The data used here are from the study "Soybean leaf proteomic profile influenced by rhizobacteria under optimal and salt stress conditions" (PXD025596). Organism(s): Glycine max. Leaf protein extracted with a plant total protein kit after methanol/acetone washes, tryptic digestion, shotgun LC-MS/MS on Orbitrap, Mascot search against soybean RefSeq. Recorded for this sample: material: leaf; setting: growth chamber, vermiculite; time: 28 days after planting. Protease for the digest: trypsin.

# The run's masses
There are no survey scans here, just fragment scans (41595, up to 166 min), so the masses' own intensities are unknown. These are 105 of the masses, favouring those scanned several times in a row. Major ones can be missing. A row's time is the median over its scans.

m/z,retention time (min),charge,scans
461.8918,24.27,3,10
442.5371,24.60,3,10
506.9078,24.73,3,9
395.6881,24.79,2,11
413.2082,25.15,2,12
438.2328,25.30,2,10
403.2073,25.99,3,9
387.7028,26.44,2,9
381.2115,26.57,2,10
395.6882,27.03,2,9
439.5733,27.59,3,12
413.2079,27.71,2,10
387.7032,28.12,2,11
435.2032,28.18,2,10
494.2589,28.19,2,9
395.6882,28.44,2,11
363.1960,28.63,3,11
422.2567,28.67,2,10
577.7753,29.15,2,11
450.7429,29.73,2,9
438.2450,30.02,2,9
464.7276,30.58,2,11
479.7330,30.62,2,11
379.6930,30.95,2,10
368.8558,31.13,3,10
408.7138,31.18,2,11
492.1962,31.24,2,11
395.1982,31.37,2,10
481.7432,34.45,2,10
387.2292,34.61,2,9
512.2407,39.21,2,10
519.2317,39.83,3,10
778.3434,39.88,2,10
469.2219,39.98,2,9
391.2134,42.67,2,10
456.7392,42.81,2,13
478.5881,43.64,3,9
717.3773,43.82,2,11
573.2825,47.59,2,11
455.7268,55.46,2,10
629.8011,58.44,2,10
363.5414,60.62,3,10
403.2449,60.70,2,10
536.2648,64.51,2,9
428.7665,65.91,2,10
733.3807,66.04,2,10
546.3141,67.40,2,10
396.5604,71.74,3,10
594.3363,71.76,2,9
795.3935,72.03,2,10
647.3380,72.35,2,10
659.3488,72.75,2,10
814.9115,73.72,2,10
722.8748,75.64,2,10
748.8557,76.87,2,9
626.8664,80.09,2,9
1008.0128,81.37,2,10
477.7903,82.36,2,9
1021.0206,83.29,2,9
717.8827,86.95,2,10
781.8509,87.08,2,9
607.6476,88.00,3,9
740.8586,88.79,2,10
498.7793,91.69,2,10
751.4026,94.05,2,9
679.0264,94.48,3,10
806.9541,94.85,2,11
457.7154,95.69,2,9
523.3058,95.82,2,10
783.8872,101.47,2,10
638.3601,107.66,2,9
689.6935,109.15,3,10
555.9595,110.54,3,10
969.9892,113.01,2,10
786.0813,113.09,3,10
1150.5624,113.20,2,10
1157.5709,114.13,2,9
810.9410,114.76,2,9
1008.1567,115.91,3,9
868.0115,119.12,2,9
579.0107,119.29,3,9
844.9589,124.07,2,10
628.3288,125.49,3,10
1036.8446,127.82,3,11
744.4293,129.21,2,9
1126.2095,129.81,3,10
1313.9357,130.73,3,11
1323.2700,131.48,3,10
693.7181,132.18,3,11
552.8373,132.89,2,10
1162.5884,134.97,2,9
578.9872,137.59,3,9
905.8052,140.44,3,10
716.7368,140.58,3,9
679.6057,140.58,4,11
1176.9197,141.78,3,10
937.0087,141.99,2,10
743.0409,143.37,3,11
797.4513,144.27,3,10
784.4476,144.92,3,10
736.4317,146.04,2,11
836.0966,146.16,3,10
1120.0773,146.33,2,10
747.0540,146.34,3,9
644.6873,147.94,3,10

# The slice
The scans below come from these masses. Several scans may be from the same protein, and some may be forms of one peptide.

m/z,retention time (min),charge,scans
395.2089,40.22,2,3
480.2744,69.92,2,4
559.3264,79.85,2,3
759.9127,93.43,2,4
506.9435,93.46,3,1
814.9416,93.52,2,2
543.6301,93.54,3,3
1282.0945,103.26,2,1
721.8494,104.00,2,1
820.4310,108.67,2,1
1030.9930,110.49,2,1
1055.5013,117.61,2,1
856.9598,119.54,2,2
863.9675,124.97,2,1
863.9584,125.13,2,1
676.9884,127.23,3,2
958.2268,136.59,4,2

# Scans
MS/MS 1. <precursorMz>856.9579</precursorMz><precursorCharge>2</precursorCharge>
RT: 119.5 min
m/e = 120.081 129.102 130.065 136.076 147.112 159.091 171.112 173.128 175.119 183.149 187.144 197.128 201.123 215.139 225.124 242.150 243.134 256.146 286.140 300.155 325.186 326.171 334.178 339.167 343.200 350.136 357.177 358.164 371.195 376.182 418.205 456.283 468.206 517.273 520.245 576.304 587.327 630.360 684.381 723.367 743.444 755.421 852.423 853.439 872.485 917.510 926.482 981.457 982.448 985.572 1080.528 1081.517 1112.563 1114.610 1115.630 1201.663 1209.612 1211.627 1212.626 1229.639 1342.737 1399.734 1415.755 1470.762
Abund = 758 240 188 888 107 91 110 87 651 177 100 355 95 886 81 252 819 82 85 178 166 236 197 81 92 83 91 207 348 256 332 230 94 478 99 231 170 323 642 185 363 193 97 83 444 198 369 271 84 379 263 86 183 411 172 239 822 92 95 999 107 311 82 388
Match: LEAGIDELELIVQDR
How sure: secure
Interpreted peaks: 175.119: y1 +R, 418.205: y3 +QD, 517.273: y4 +V, 630.360: y5 +I, 743.444: y6 +L, 872.485: y7 +E, 985.572: y8 +L, 1114.610: y9 +E, 1229.639: y10 +D, 1342.737: y11 +I, 1399.734: y12 +G, 1470.762: y13 +A, 243.134: b2 +LE, 371.195: b4 +AG, 1211.627: y10-18, 1212.626: y10-17, 225.124: b2-18, 215.139: a2, 343.200: a4, 171.112: internal-GI, 242.150: internal-AGI, 286.140: internal-GID, 357.177: internal-AGID, 358.164: internal-IDE

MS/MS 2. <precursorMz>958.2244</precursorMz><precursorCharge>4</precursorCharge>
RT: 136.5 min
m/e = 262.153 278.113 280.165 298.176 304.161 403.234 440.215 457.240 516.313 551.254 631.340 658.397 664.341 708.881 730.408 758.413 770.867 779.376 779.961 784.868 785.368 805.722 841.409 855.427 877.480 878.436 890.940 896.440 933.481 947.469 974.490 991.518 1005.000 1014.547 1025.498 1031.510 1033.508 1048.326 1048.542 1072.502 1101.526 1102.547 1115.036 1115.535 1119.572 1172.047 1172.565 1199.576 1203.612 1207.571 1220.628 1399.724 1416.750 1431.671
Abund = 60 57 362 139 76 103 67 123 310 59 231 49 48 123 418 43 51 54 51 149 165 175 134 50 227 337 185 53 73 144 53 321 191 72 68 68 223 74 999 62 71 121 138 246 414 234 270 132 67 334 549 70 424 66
Match: VKDNPNLDEC[+57.0215]VFHIVLDGYNAPVTAGNFVDLVER
How sure: secure
Interpreted peaks: 304.161: y2 +ER, 403.234: y3 +V, 516.313: y4 +L, 631.340: y5 +D, 730.408: y6 +V, 877.480: y7 +F, 991.518: y8 +N, 1048.542: y9 +G, 1119.572: y10 +A, 1220.628: y11 +T, 1416.750: y13 +PV, 708.881: y13^2, 457.240: b4, 896.440: b8, 1025.498: b9 +E, 1431.671: b12 +C[+57.0215]VF, 784.868: b13^2 +H, 841.409: b14^2 +I, 890.940: b15^2 +V, 947.469: b16^2 +L, 1005.000: b17^2 +D, 1033.508: b18^2 +G, 1115.036: b19^2 +Y, 1172.047: b20^2 +N, 1207.571: b21^2 +A, 974.490: y8-17, 1031.510: y9-17, 1102.547: y10-17, 1203.612: y11-17, 1399.724: y13-17, 440.215: b4-17, 878.436: b8-18, 278.113: internal-YN, 280.165: internal-PVT-18, 298.176: internal-PVT, 785.368: b13^2 M+1, 1115.535: b19^2 M+1

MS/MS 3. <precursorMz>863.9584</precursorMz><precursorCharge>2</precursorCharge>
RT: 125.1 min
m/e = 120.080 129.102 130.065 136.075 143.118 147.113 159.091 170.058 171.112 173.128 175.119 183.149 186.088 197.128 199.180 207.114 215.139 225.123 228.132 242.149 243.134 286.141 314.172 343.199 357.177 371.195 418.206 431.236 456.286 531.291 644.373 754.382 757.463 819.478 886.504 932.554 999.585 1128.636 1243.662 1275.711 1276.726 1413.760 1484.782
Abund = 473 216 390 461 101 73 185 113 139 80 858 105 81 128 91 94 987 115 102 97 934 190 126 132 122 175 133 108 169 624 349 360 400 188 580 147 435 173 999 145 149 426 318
Match: LEAGIDELELIIQDR
How sure: probable
Interpreted peaks: 175.119: y1 +R, 418.206: y3 +QD, 531.291: y4 +I, 644.373: y5 +I, 757.463: y6 +L, 886.504: y7 +E, 999.585: y8 +L, 1128.636: y9 +E, 1243.662: y10 +D, 1413.760: y12 +GI, 1484.782: y13 +A, 243.134: b2 +LE, 314.172: b3 +A, 371.195: b4 +G, 225.123: b2-18, 215.139: a2, 343.199: a4, 143.118: internal-GI-28, 171.112: internal-GI, 242.149: internal-IQ, 286.141: internal-GID, 357.177: internal-IQD

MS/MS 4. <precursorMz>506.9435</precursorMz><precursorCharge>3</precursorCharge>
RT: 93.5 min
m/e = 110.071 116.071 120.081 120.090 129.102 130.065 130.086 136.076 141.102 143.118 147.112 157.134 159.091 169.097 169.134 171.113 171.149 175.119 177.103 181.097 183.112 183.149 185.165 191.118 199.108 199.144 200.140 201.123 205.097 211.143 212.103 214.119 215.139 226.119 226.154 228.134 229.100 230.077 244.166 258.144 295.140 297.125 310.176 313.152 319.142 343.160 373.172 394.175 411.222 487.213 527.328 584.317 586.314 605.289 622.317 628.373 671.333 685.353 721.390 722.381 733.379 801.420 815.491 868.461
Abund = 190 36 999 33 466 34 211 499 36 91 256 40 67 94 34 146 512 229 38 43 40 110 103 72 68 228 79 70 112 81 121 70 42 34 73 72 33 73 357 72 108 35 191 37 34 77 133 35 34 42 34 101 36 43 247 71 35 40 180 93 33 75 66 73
Match: VVSGLDNLVNPTYK
How sure: secure
Interpreted peaks: 147.112: y1 +K, 310.176: y2 +Y, 411.222: y3 +T, 622.317: y5 +NP, 721.390: y6 +V, 199.144: b2 +VV, 685.353: b7, 129.102: y1-18, 130.086: y1-17, 605.289: y5-17, 171.149: a2, 258.144: internal-SGL, 295.140: internal-NPT-18, 313.152: internal-NPT, 343.160: internal-LDN, 373.172: internal-SGLD, 136.076: imm Y

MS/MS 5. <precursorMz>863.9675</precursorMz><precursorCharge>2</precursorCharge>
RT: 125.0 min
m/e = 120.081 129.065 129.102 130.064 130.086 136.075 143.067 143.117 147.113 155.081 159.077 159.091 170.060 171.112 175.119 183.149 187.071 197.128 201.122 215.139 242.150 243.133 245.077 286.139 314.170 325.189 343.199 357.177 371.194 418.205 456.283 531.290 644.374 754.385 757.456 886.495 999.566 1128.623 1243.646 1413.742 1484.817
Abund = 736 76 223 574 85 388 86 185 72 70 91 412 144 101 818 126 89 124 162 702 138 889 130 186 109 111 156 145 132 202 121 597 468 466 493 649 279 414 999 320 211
The same precursor as scan 3 and at about the same time. Recurring here: scan 3's y4, y5, y6, y7, y8, y9, y10 and y12.
Match: LEAGIDELELIIQDR
How sure: secure
Interpreted peaks: 175.119: y1 +R, 418.205: y3 +QD, 531.290: y4 +I, 644.374: y5 +I, 757.456: y6 +L, 886.495: y7 +E, 999.566: y8 +L, 1128.623: y9 +E, 1243.646: y10 +D, 1413.742: y12 +GI, 1484.817: y13 +A, 243.133: b2 +LE, 314.170: b3 +A, 371.194: b4 +G, 215.139: a2, 343.199: a4, 129.065: internal-AG, 143.117: internal-GI-28, 171.112: internal-GI, 242.150: internal-IQ, 245.077: internal-DE, 286.139: internal-GID, 357.177: internal-IQD

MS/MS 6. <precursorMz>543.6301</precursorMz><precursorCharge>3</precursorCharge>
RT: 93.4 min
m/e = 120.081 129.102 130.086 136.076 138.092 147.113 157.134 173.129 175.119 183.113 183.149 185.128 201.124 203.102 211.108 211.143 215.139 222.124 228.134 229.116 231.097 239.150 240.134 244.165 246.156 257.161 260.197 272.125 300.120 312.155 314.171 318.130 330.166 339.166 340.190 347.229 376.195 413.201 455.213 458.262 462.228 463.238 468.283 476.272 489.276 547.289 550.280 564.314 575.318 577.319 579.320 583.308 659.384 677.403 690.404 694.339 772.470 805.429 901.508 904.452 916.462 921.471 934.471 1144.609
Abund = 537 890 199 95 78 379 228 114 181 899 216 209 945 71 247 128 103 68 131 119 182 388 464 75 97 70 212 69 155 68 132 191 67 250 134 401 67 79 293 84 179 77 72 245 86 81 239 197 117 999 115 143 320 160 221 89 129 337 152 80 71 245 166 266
Match: EVQKPLEDITESLK
How sure: secure
Interpreted peaks: 147.113: y1 +K, 260.197: y2 +L, 347.229: y3 +S, 476.272: y4 +E, 577.319: y5 +T, 690.404: y6 +I, 805.429: y7 +D, 934.471: y8 +E, 1144.609: y10 +PL, 229.116: b2 +EV, 129.102: y1-18, 130.086: y1-17, 458.262: y4-18, 916.462: y8-18, 211.108: b2-18, 339.166: b3-18, 564.314: b5-18, 677.403: b6-18, 921.471: b8-18, 201.124: a2, 183.149: internal-PL-28, 203.102: internal-TE-28, 211.143: internal-PL, 215.139: internal-IT, 228.134: internal-VQ, 231.097: internal-TE, 257.161: internal-QK, 300.120: internal-TES-18, 312.155: internal-DIT-18, 318.130: internal-TES, 330.166: internal-DIT, 455.213: internal-PLED, 468.283: internal-KPLE

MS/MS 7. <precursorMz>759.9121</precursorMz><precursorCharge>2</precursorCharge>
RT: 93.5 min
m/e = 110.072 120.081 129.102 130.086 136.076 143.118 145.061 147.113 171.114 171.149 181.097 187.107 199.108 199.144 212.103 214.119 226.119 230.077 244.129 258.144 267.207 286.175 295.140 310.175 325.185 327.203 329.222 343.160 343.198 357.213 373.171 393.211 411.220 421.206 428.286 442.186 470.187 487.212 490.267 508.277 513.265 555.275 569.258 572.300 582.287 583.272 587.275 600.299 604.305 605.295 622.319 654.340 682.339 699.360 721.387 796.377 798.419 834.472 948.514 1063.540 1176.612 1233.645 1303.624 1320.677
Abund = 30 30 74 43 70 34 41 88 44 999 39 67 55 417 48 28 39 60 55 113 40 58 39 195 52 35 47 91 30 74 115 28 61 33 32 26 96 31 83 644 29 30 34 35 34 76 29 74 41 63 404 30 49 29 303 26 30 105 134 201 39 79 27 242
Same neutral mass as scan 4, in a different charge state and at about the same time. Shared peaks include scan 4's b2, y1, y2, y3, y5 and y6.
Match: VVSGLDNLVNPTYK
How sure: secure
Interpreted peaks: 147.113: y1 +K, 310.175: y2 +Y, 411.220: y3 +T, 508.277: y4 +P, 622.319: y5 +N, 721.387: y6 +V, 834.472: y7 +L, 948.514: y8 +N, 1063.540: y9 +D, 1233.645: y11 +GL, 1320.677: y12 +S, 199.144: b2 +VV, 286.175: b3 +S, 343.198: b4 +G, 129.102: y1-18, 130.086: y1-17, 393.211: y3-18, 490.267: y4-18, 604.305: y5-18, 605.295: y5-17, 325.185: b4-18, 171.149: a2, 143.118: internal-GL-28, 145.061: internal-SG, 171.114: internal-GL, 181.097: internal-PT-18, 187.107: internal-VS, 199.108: internal-PT, 212.103: internal-NP, 214.119: internal-VN, 226.119: internal-VSG-18, 230.077: internal-DN, 244.129: internal-VSG, 258.144: internal-SGL, 327.203: internal-NLV, 343.160: internal-LDN, 357.213: internal-VSGL, 373.171: internal-SGLD, 136.076: imm Y

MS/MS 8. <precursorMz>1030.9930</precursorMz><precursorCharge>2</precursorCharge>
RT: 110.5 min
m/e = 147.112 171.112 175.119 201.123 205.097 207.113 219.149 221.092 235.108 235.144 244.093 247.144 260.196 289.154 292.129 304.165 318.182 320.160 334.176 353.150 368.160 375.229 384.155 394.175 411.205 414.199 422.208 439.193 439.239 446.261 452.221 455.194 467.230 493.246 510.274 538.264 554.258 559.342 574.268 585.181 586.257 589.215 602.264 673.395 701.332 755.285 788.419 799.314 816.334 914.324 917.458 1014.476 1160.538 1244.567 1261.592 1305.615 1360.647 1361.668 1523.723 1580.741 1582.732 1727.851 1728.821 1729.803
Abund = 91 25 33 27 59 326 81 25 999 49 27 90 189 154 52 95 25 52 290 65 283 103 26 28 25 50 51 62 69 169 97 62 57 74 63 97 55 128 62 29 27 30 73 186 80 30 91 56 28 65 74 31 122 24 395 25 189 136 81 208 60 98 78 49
Match: YAVFGYVTENEDNLADLK
How sure: secure
Interpreted peaks: 147.112: y1 +K, 260.196: y2 +L, 375.229: y3 +D, 446.261: y4 +A, 559.342: y5 +L, 673.395: y6 +N, 788.419: y7 +D, 917.458: y8 +E, 1160.538: y10 +EN, 1261.592: y11 +T, 1360.647: y12 +V, 1523.723: y13 +Y, 1580.741: y14 +G, 235.108: b2 +YA, 334.176: b3 +V, 538.264: b5 +FG, 701.332: b6 +Y, 1014.476: y9-17, 1244.567: y11-17, 207.113: a2, 510.274: a5, 171.112: internal-AV, 201.123: internal-VT, 205.097: internal-FG, 219.149: internal-VF-28, 221.092: internal-GY, 244.093: internal-EN, 247.144: internal-VF, 304.165: internal-VFG, 318.182: internal-AVF, 320.160: internal-GYV, 368.160: internal-FGY, 414.199: internal-DNLA, 467.230: internal-VFGY

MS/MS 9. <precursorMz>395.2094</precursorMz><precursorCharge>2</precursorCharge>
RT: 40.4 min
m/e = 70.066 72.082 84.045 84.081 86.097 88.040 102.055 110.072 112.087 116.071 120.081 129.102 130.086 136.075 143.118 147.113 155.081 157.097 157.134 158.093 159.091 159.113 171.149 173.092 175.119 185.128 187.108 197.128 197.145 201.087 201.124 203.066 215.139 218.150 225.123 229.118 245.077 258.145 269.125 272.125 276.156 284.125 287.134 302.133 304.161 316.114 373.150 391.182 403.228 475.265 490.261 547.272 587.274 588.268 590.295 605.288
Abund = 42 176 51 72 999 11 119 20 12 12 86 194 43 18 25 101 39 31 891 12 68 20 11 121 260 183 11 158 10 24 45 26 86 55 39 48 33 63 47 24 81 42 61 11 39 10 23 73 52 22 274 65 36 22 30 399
Match: ALDSVER
How sure: secure
Interpreted peaks: 175.119: y1 +R, 304.161: y2 +E, 403.228: y3 +V, 490.261: y4 +S, 605.288: y5 +D, 185.128: b2 +AL, 158.093: y1-17, 287.134: y2-17, 587.274: y5-18, 157.134: a2, 159.113: internal-SV-28, 187.108: internal-SV, 201.124: internal-LD-28, 203.066: internal-DS, 229.118: internal-LD, 284.125: internal-DSV-18, 302.133: internal-DSV, 72.082: imm V, 84.045: imm E-18, 86.097: imm L/I, 88.040: imm D, 102.055: imm E, 112.087: imm R-17

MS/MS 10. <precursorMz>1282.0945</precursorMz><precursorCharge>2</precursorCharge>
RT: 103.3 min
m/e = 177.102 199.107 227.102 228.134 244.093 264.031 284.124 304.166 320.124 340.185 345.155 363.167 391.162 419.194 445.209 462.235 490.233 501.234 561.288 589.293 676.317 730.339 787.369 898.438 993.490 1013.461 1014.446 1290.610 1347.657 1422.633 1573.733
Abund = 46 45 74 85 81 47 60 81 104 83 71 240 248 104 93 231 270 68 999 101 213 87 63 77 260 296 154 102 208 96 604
Match: ADGFVVQTGDPEGPAEGFIDPSTEK
How sure: probable
Interpreted peaks: 561.288: y5, 676.317: y6 +D, 993.490: y9 +GFI, 1290.610: y12 +PAE, 1347.657: y13 +G, 1573.733: y15 +PE, 787.369: y15^2, 244.093: b3 +ADG, 391.162: b4 +F, 490.233: b5 +V, 589.293: b6 +V, 730.339: y14-17^2, 363.167: a4, 462.235: a5, 199.107: internal-PE-28, 227.102: internal-PE, 228.134: internal-VQ, 284.124: internal-PEG, 304.166: internal-GFV, 320.124: internal-DGF, 419.194: internal-DGFV

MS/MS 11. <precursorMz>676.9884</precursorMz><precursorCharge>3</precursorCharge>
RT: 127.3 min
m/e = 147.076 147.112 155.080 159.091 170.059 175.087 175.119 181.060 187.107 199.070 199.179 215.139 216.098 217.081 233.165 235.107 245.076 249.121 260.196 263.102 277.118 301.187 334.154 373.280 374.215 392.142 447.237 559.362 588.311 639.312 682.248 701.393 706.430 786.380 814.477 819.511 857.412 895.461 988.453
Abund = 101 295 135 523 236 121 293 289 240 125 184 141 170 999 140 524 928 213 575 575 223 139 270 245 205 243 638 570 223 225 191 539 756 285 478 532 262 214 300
Match: DEFEDNSASSQIFWLLK
How sure: secure
Interpreted peaks: 147.112: y1 +K, 260.196: y2 +L, 373.280: y3 +L, 559.362: y4 +W, 706.430: y5 +F, 819.511: y6 +I, 245.076: b2 +DE, 392.142: b3 +F, 217.081: a2, 216.098: internal-SQ, 249.121: internal-EF-28, 277.118: internal-EF, 334.154: internal-FW, 447.237: internal-IFW, 159.091: imm W

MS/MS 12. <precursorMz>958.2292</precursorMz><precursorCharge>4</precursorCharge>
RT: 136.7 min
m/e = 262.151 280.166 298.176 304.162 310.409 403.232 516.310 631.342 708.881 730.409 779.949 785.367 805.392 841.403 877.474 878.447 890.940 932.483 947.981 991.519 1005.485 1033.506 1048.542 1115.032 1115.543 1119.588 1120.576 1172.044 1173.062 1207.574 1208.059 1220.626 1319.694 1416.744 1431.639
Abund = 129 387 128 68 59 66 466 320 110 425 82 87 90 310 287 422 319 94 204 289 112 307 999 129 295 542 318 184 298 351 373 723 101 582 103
Same precursor as scan 2 and at about the same time. Shared peaks include scan 2's y6, y7, y8, y9, y10, y11, y13 and y13^2.
Match: VKDNPNLDEC[+57.0215]VFHIVLDGYNAPVTAGNFVDLVER
How sure: secure
Interpreted peaks: 304.162: y2 +ER, 403.232: y3 +V, 516.310: y4 +L, 631.342: y5 +D, 730.409: y6 +V, 877.474: y7 +F, 991.519: y8 +N, 1048.542: y9 +G, 1119.588: y10 +A, 1220.626: y11 +T, 1319.694: y12 +V, 1416.744: y13 +P, 708.881: y13^2, 1431.639: b12, 841.403: b14^2 +HI, 890.940: b15^2 +V, 1033.506: b18^2 +LDG, 1115.032: b19^2 +Y, 1172.044: b20^2 +N, 1207.574: b21^2 +A, 805.392: b21^3, 878.447: b8-18, 280.166: internal-PVT-18, 298.176: internal-PVT, 1115.543: b19^2 M+1

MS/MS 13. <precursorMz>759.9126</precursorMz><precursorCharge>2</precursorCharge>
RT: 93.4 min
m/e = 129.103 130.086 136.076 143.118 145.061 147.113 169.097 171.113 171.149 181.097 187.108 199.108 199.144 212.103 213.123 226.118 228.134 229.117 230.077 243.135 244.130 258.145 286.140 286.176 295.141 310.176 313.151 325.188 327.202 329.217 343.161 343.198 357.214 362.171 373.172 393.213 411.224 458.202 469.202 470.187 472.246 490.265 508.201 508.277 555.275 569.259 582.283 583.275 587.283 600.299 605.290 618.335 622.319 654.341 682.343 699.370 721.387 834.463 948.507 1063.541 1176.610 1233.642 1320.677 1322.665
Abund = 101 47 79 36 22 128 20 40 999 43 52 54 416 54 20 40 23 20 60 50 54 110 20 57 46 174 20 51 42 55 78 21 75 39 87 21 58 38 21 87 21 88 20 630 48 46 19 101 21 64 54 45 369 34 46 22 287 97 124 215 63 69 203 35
Same precursor as scan 7 and at about the same time. Shared peaks include that scan's y3, y4, y5, y6, y8, y9, y11 and y12.
Match: VVSGLDNLVNPTYK
How sure: secure
Interpreted peaks: 147.113: y1 +K, 310.176: y2 +Y, 411.224: y3 +T, 508.277: y4 +P, 622.319: y5 +N, 721.387: y6 +V, 948.507: y8 +NL, 1063.541: y9 +D, 1233.642: y11 +GL, 1320.677: y12 +S, 199.144: b2 +VV, 286.176: b3 +S, 343.198: b4 +G, 129.103: y1-18, 130.086: y1-17, 393.213: y3-18, 490.265: y4-18, 605.290: y5-17, 325.188: b4-18, 171.149: a2, 143.118: internal-GL-28, 145.061: internal-SG, 169.097: internal-VS-18, 171.113: internal-GL, 181.097: internal-PT-18, 187.108: internal-VS, 199.108: internal-PT, 212.103: internal-NP, 226.118: internal-VSG-18, 228.134: internal-NL, 229.117: internal-LD, 230.077: internal-DN, 244.130: internal-VSG, 258.145: internal-SGL, 286.140: internal-GLD, 295.141: internal-NPT-18, 313.151: internal-NPT, 327.202: internal-NLV, 343.161: internal-LDN, 357.214: internal-VSGL, 362.171: internal-PTY, 373.172: internal-SGLD, 136.076: imm Y

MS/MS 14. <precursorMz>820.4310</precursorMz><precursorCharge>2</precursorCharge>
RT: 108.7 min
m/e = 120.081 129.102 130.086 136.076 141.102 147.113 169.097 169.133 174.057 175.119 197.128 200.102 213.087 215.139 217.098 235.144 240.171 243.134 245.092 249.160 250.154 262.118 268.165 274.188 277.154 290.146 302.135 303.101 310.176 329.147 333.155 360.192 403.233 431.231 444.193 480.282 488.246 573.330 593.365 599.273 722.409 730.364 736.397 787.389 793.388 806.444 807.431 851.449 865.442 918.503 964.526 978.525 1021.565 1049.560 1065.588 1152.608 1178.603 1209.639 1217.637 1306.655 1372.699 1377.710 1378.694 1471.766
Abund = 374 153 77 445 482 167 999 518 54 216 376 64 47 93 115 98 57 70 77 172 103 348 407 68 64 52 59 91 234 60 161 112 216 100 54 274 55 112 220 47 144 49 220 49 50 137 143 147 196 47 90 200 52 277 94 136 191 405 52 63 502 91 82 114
Match: APVYGSTLEELGLYK
How sure: secure
Interpreted peaks: 147.113: y1 +K, 310.176: y2 +Y, 480.282: y4 +GL, 593.365: y5 +L, 722.409: y6 +E, 851.449: y7 +E, 964.526: y8 +L, 1065.588: y9 +T, 1152.608: y10 +S, 1209.639: y11 +G, 1372.699: y12 +Y, 1471.766: y13 +V, 169.097: b2 +AP, 268.165: b3 +V, 431.231: b4 +Y, 488.246: b5 +G, 129.102: y1-18, 130.086: y1-17, 250.154: b3-18, 141.102: a2, 240.171: a3, 403.233: a4, 169.133: internal-PV-28, 197.128: internal-PV, 215.139: internal-TL, 243.134: internal-LE, 249.160: internal-LY-28, 277.154: internal-LY, 360.192: internal-PVY, 136.076: imm Y

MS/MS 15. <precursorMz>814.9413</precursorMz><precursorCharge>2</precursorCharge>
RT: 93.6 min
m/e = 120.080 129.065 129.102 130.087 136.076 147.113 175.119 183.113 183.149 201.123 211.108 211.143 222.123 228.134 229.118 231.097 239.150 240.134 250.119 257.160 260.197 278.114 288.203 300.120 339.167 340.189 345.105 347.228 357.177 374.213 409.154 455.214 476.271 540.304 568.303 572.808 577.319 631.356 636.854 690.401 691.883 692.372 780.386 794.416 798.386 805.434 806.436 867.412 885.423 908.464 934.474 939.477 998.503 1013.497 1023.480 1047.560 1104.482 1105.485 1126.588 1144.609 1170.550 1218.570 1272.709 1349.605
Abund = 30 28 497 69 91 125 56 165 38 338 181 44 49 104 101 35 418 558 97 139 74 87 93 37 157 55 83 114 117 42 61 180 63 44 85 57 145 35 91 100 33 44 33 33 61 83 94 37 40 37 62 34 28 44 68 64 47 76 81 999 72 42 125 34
Same neutral mass as scan 6, at another charge and at about the same time. Recurring here: scan 6's y2, y3, y4, y5, y6, y7, y8 and y10.
Match: EVQKPLEDITESLK
How sure: secure
Interpreted peaks: 147.113: y1 +K, 260.197: y2 +L, 347.228: y3 +S, 476.271: y4 +E, 577.319: y5 +T, 690.401: y6 +I, 805.434: y7 +D, 934.474: y8 +E, 1047.560: y9 +L, 1144.609: y10 +P, 572.808: y10^2, 1272.709: y11 +K, 636.854: y11^2, 229.118: b2 +EV, 357.177: b3 +Q, 939.477: b8, 129.102: y1-18, 130.087: y1-17, 1126.588: y10-18, 691.883: y12-18^2, 692.372: y12-17^2, 211.108: b2-18, 339.167: b3-18, 568.303: b10-18^2, 201.123: a2, 183.149: internal-PL-28, 211.143: internal-PL, 228.134: internal-VQ, 231.097: internal-TE, 257.160: internal-QK, 340.189: internal-PLE, 455.214: internal-PLED

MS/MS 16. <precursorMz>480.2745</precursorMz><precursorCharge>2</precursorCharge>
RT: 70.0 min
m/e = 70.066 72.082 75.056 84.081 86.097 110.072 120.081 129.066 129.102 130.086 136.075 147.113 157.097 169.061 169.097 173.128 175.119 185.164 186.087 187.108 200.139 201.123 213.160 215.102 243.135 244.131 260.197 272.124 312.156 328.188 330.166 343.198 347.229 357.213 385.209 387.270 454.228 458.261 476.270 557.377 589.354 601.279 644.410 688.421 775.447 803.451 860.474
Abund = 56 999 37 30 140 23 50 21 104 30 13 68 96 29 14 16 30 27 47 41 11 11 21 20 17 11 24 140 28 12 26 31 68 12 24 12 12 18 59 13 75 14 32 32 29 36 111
Match: VGDVIESIK
How sure: secure
Interpreted peaks: 147.113: y1 +K, 260.197: y2 +I, 347.229: y3 +S, 476.270: y4 +E, 589.354: y5 +I, 688.421: y6 +V, 803.451: y7 +D, 860.474: y8 +G, 157.097: b2 +VG, 272.124: b3 +D, 130.086: y1-17, 458.261: y4-18, 129.102: a2, 244.131: a3, 173.128: internal-SI-28, 185.164: internal-VI-28, 187.108: internal-DV-28, 201.123: internal-SI, 213.160: internal-VI, 215.102: internal-DV, 243.135: internal-IE, 312.156: internal-IES-18, 328.188: internal-DVI, 330.166: internal-IES, 385.209: internal-GDVI, 72.082: imm V, 84.081: imm K-17, 86.097: imm L/I

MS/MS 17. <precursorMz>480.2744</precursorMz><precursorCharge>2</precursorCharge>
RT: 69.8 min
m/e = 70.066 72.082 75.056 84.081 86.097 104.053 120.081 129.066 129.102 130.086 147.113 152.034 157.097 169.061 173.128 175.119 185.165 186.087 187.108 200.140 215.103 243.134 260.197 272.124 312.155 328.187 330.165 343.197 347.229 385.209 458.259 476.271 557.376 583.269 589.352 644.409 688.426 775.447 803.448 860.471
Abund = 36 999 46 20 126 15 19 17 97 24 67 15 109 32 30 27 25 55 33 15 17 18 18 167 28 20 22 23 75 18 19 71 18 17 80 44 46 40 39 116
The same precursor as scan 16 and at about the same time. The peaks in common include that scan's y1, y2, y3, y4, y5, y6, y7 and y8.
Match: VGDVIESIK
How sure: secure
Interpreted peaks: 147.113: y1 +K, 260.197: y2 +I, 347.229: y3 +S, 476.271: y4 +E, 589.352: y5 +I, 688.426: y6 +V, 803.448: y7 +D, 860.471: y8 +G, 157.097: b2 +VG, 272.124: b3 +D, 130.086: y1-17, 458.259: y4-18, 129.102: a2, 187.108: internal-DV-28, 215.103: internal-DV, 243.134: internal-IE, 312.155: internal-IES-18, 328.187: internal-DVI, 330.165: internal-IES, 385.209: internal-GDVI, 72.082: imm V, 84.081: imm K-17, 86.097: imm L/I

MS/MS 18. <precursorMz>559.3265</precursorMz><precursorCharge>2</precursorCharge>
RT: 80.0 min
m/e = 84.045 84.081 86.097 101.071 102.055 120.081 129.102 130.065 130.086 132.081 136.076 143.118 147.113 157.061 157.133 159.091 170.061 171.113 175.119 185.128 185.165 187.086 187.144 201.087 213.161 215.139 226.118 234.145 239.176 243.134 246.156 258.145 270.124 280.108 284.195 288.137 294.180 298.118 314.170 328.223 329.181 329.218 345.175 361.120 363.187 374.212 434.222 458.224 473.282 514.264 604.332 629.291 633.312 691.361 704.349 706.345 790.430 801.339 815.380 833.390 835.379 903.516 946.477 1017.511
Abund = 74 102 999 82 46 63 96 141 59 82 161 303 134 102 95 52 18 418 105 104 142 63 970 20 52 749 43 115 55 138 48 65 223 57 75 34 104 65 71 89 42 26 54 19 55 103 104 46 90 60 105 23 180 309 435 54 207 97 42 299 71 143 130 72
Match: TLIVSGLAESK
How sure: secure
Interpreted peaks: 147.113: y1 +K, 234.145: y2 +S, 363.187: y3 +E, 434.222: y4 +A, 604.332: y6 +GL, 691.361: y7 +S, 790.430: y8 +V, 903.516: y9 +I, 215.139: b2 +TL, 328.223: b3 +I, 129.102: y1-18, 130.086: y1-17, 345.175: y3-18, 187.144: a2, 157.133: internal-LA-28, 185.128: internal-LA, 185.165: internal-IV-28, 201.087: internal-AE, 213.161: internal-IV, 258.145: internal-SGL, 314.170: internal-LAE, 329.181: internal-SGLA, 84.045: imm E-18, 84.081: imm K-17, 86.097: imm L/I, 102.055: imm E
Likely co-fragmented peptide: VALEAC[+57.0215]VQAR [z=2] - 171.113: b2, 175.119: y1, 246.156: y2, 284.195: b3, 374.212: y3, 473.282: y4, 633.312: y5, 704.349: y6, 833.390: y7, 946.477: y8, 1017.511: y9

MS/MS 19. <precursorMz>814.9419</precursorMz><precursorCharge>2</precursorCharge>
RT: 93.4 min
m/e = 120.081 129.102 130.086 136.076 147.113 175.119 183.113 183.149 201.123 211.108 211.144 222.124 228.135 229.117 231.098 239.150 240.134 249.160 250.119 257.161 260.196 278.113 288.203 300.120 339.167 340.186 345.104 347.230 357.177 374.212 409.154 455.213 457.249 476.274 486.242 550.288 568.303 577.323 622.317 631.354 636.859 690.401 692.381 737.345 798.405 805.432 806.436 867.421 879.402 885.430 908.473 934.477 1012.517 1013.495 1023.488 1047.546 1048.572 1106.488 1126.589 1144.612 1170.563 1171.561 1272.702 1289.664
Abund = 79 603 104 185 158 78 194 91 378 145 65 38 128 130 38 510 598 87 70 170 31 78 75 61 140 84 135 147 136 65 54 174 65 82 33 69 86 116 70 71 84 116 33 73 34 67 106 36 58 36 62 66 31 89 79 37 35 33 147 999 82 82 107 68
Same neutral mass as scan 6, at another charge and at about the same time. The peaks in common include scan 6's y2, y3, y4, y5, y6, y7, y8 and y10.
Match: EVQKPLEDITESLK
How sure: secure
Interpreted peaks: 147.113: y1 +K, 260.196: y2 +L, 347.230: y3 +S, 476.274: y4 +E, 577.323: y5 +T, 690.401: y6 +I, 805.432: y7 +D, 934.477: y8 +E, 1047.546: y9 +L, 1144.612: y10 +P, 1272.702: y11 +K, 636.859: y11^2, 229.117: b2 +EV, 357.177: b3 +Q, 129.102: y1-18, 130.086: y1-17, 1126.589: y10-18, 692.381: y12-17^2, 211.108: b2-18, 339.167: b3-18, 568.303: b10-18^2, 201.123: a2, 806.436: parent-17^2, 183.149: internal-PL-28, 211.144: internal-PL, 228.135: internal-VQ, 231.098: internal-TE, 257.161: internal-QK, 340.186: internal-PLE, 455.213: internal-PLED

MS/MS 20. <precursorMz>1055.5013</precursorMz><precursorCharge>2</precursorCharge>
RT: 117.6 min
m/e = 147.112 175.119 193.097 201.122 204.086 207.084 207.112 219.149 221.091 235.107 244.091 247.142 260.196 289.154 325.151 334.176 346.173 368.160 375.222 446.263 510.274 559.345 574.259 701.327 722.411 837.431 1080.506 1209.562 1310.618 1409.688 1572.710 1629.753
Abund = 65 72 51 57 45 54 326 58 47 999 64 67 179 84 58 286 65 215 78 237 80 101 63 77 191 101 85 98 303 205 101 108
Match: YAVFGYVTENEDYLADLK
How sure: secure
Interpreted peaks: 147.112: y1 +K, 260.196: y2 +L, 375.222: y3 +D, 446.263: y4 +A, 559.345: y5 +L, 722.411: y6 +Y, 837.431: y7 +D, 1080.506: y9 +NE, 1209.562: y10 +E, 1310.618: y11 +T, 1409.688: y12 +V, 1629.753: y14 +GY, 235.107: b2 +YA, 334.176: b3 +V, 701.327: b6 +FGY, 207.112: a2, 193.097: internal-GY-28, 201.122: internal-VT, 219.149: internal-VF-28, 221.091: internal-GY, 244.091: internal-EN, 247.142: internal-VF, 368.160: internal-FGY

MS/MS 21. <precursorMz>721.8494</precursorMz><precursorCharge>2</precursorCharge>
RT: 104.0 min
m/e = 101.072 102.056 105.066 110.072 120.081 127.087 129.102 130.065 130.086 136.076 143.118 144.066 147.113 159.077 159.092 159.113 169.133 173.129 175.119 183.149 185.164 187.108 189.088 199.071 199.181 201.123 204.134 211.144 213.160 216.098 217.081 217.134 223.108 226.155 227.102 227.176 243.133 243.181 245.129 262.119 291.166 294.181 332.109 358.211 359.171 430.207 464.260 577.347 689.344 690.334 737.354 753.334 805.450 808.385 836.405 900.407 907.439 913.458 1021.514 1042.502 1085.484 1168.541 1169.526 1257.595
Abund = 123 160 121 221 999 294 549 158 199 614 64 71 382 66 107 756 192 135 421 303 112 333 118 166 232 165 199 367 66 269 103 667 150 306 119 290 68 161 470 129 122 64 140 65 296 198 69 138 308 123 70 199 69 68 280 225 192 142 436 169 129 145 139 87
Match: LPFNAFGTM[+15.9949]AMAR
How sure: uncertain
Other candidates: LPFNAFGTMAM[+15.9949]AR (outside chance)
Interpreted peaks (top candidate): 175.119: y1 +R, 753.334: y7, 900.407: y8 +F, 1085.484: y10 +NA, 211.144: b2 +LP, 358.211: b3 +F, 689.344: y7-64, 836.405: y8-64, 907.439: y9-64, 183.149: a2, 120.081: imm F

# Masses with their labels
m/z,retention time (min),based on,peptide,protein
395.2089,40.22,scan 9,ALDSVER,CYP53
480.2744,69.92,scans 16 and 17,VGDVIESIK,CYP53
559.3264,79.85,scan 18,TLIVSGLAESK,CYP53
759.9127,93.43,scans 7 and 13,VVSGLDNLVNPTYK,CYP53
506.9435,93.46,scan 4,VVSGLDNLVNPTYK,CYP53
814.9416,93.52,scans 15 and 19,EVQKPLEDITESLK,CYP53
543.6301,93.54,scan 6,EVQKPLEDITESLK,CYP53
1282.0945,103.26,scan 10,ADGFVVQTGDPEGPAEGFIDPSTEK,CYP53
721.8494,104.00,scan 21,LPFNAFGTM[+15.9949]AMAR (site uncertain),CYP53
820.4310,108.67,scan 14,APVYGSTLEELGLYK,CYP53
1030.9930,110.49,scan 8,YAVFGYVTENEDNLADLK,a variant or close relative of CYP53
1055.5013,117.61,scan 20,YAVFGYVTENEDYLADLK,CYP53
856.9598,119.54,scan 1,LEAGIDELELIVQDR,CYP53
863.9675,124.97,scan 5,LEAGIDELELIIQDR,a variant or close relative of CYP53
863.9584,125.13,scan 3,LEAGIDELELIIQDR,a variant or close relative of CYP53
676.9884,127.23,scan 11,DEFEDNSASSQIFWLLK,CYP53
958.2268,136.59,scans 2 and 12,VKDNPNLDEC[+57.0215]VFHIVLDGYNAPVTAGNFVDLVER,CYP53

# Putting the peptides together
- Scans 1, 2, 3, 4, 5, 6, 7, 8, 9, 10, 11, 12, 13, 14, 15, 16, 17, 18, 19, 20 and 21: 14 peptides of peptidylprolyl isomerase (CYP53, I1M017) or of its close relatives.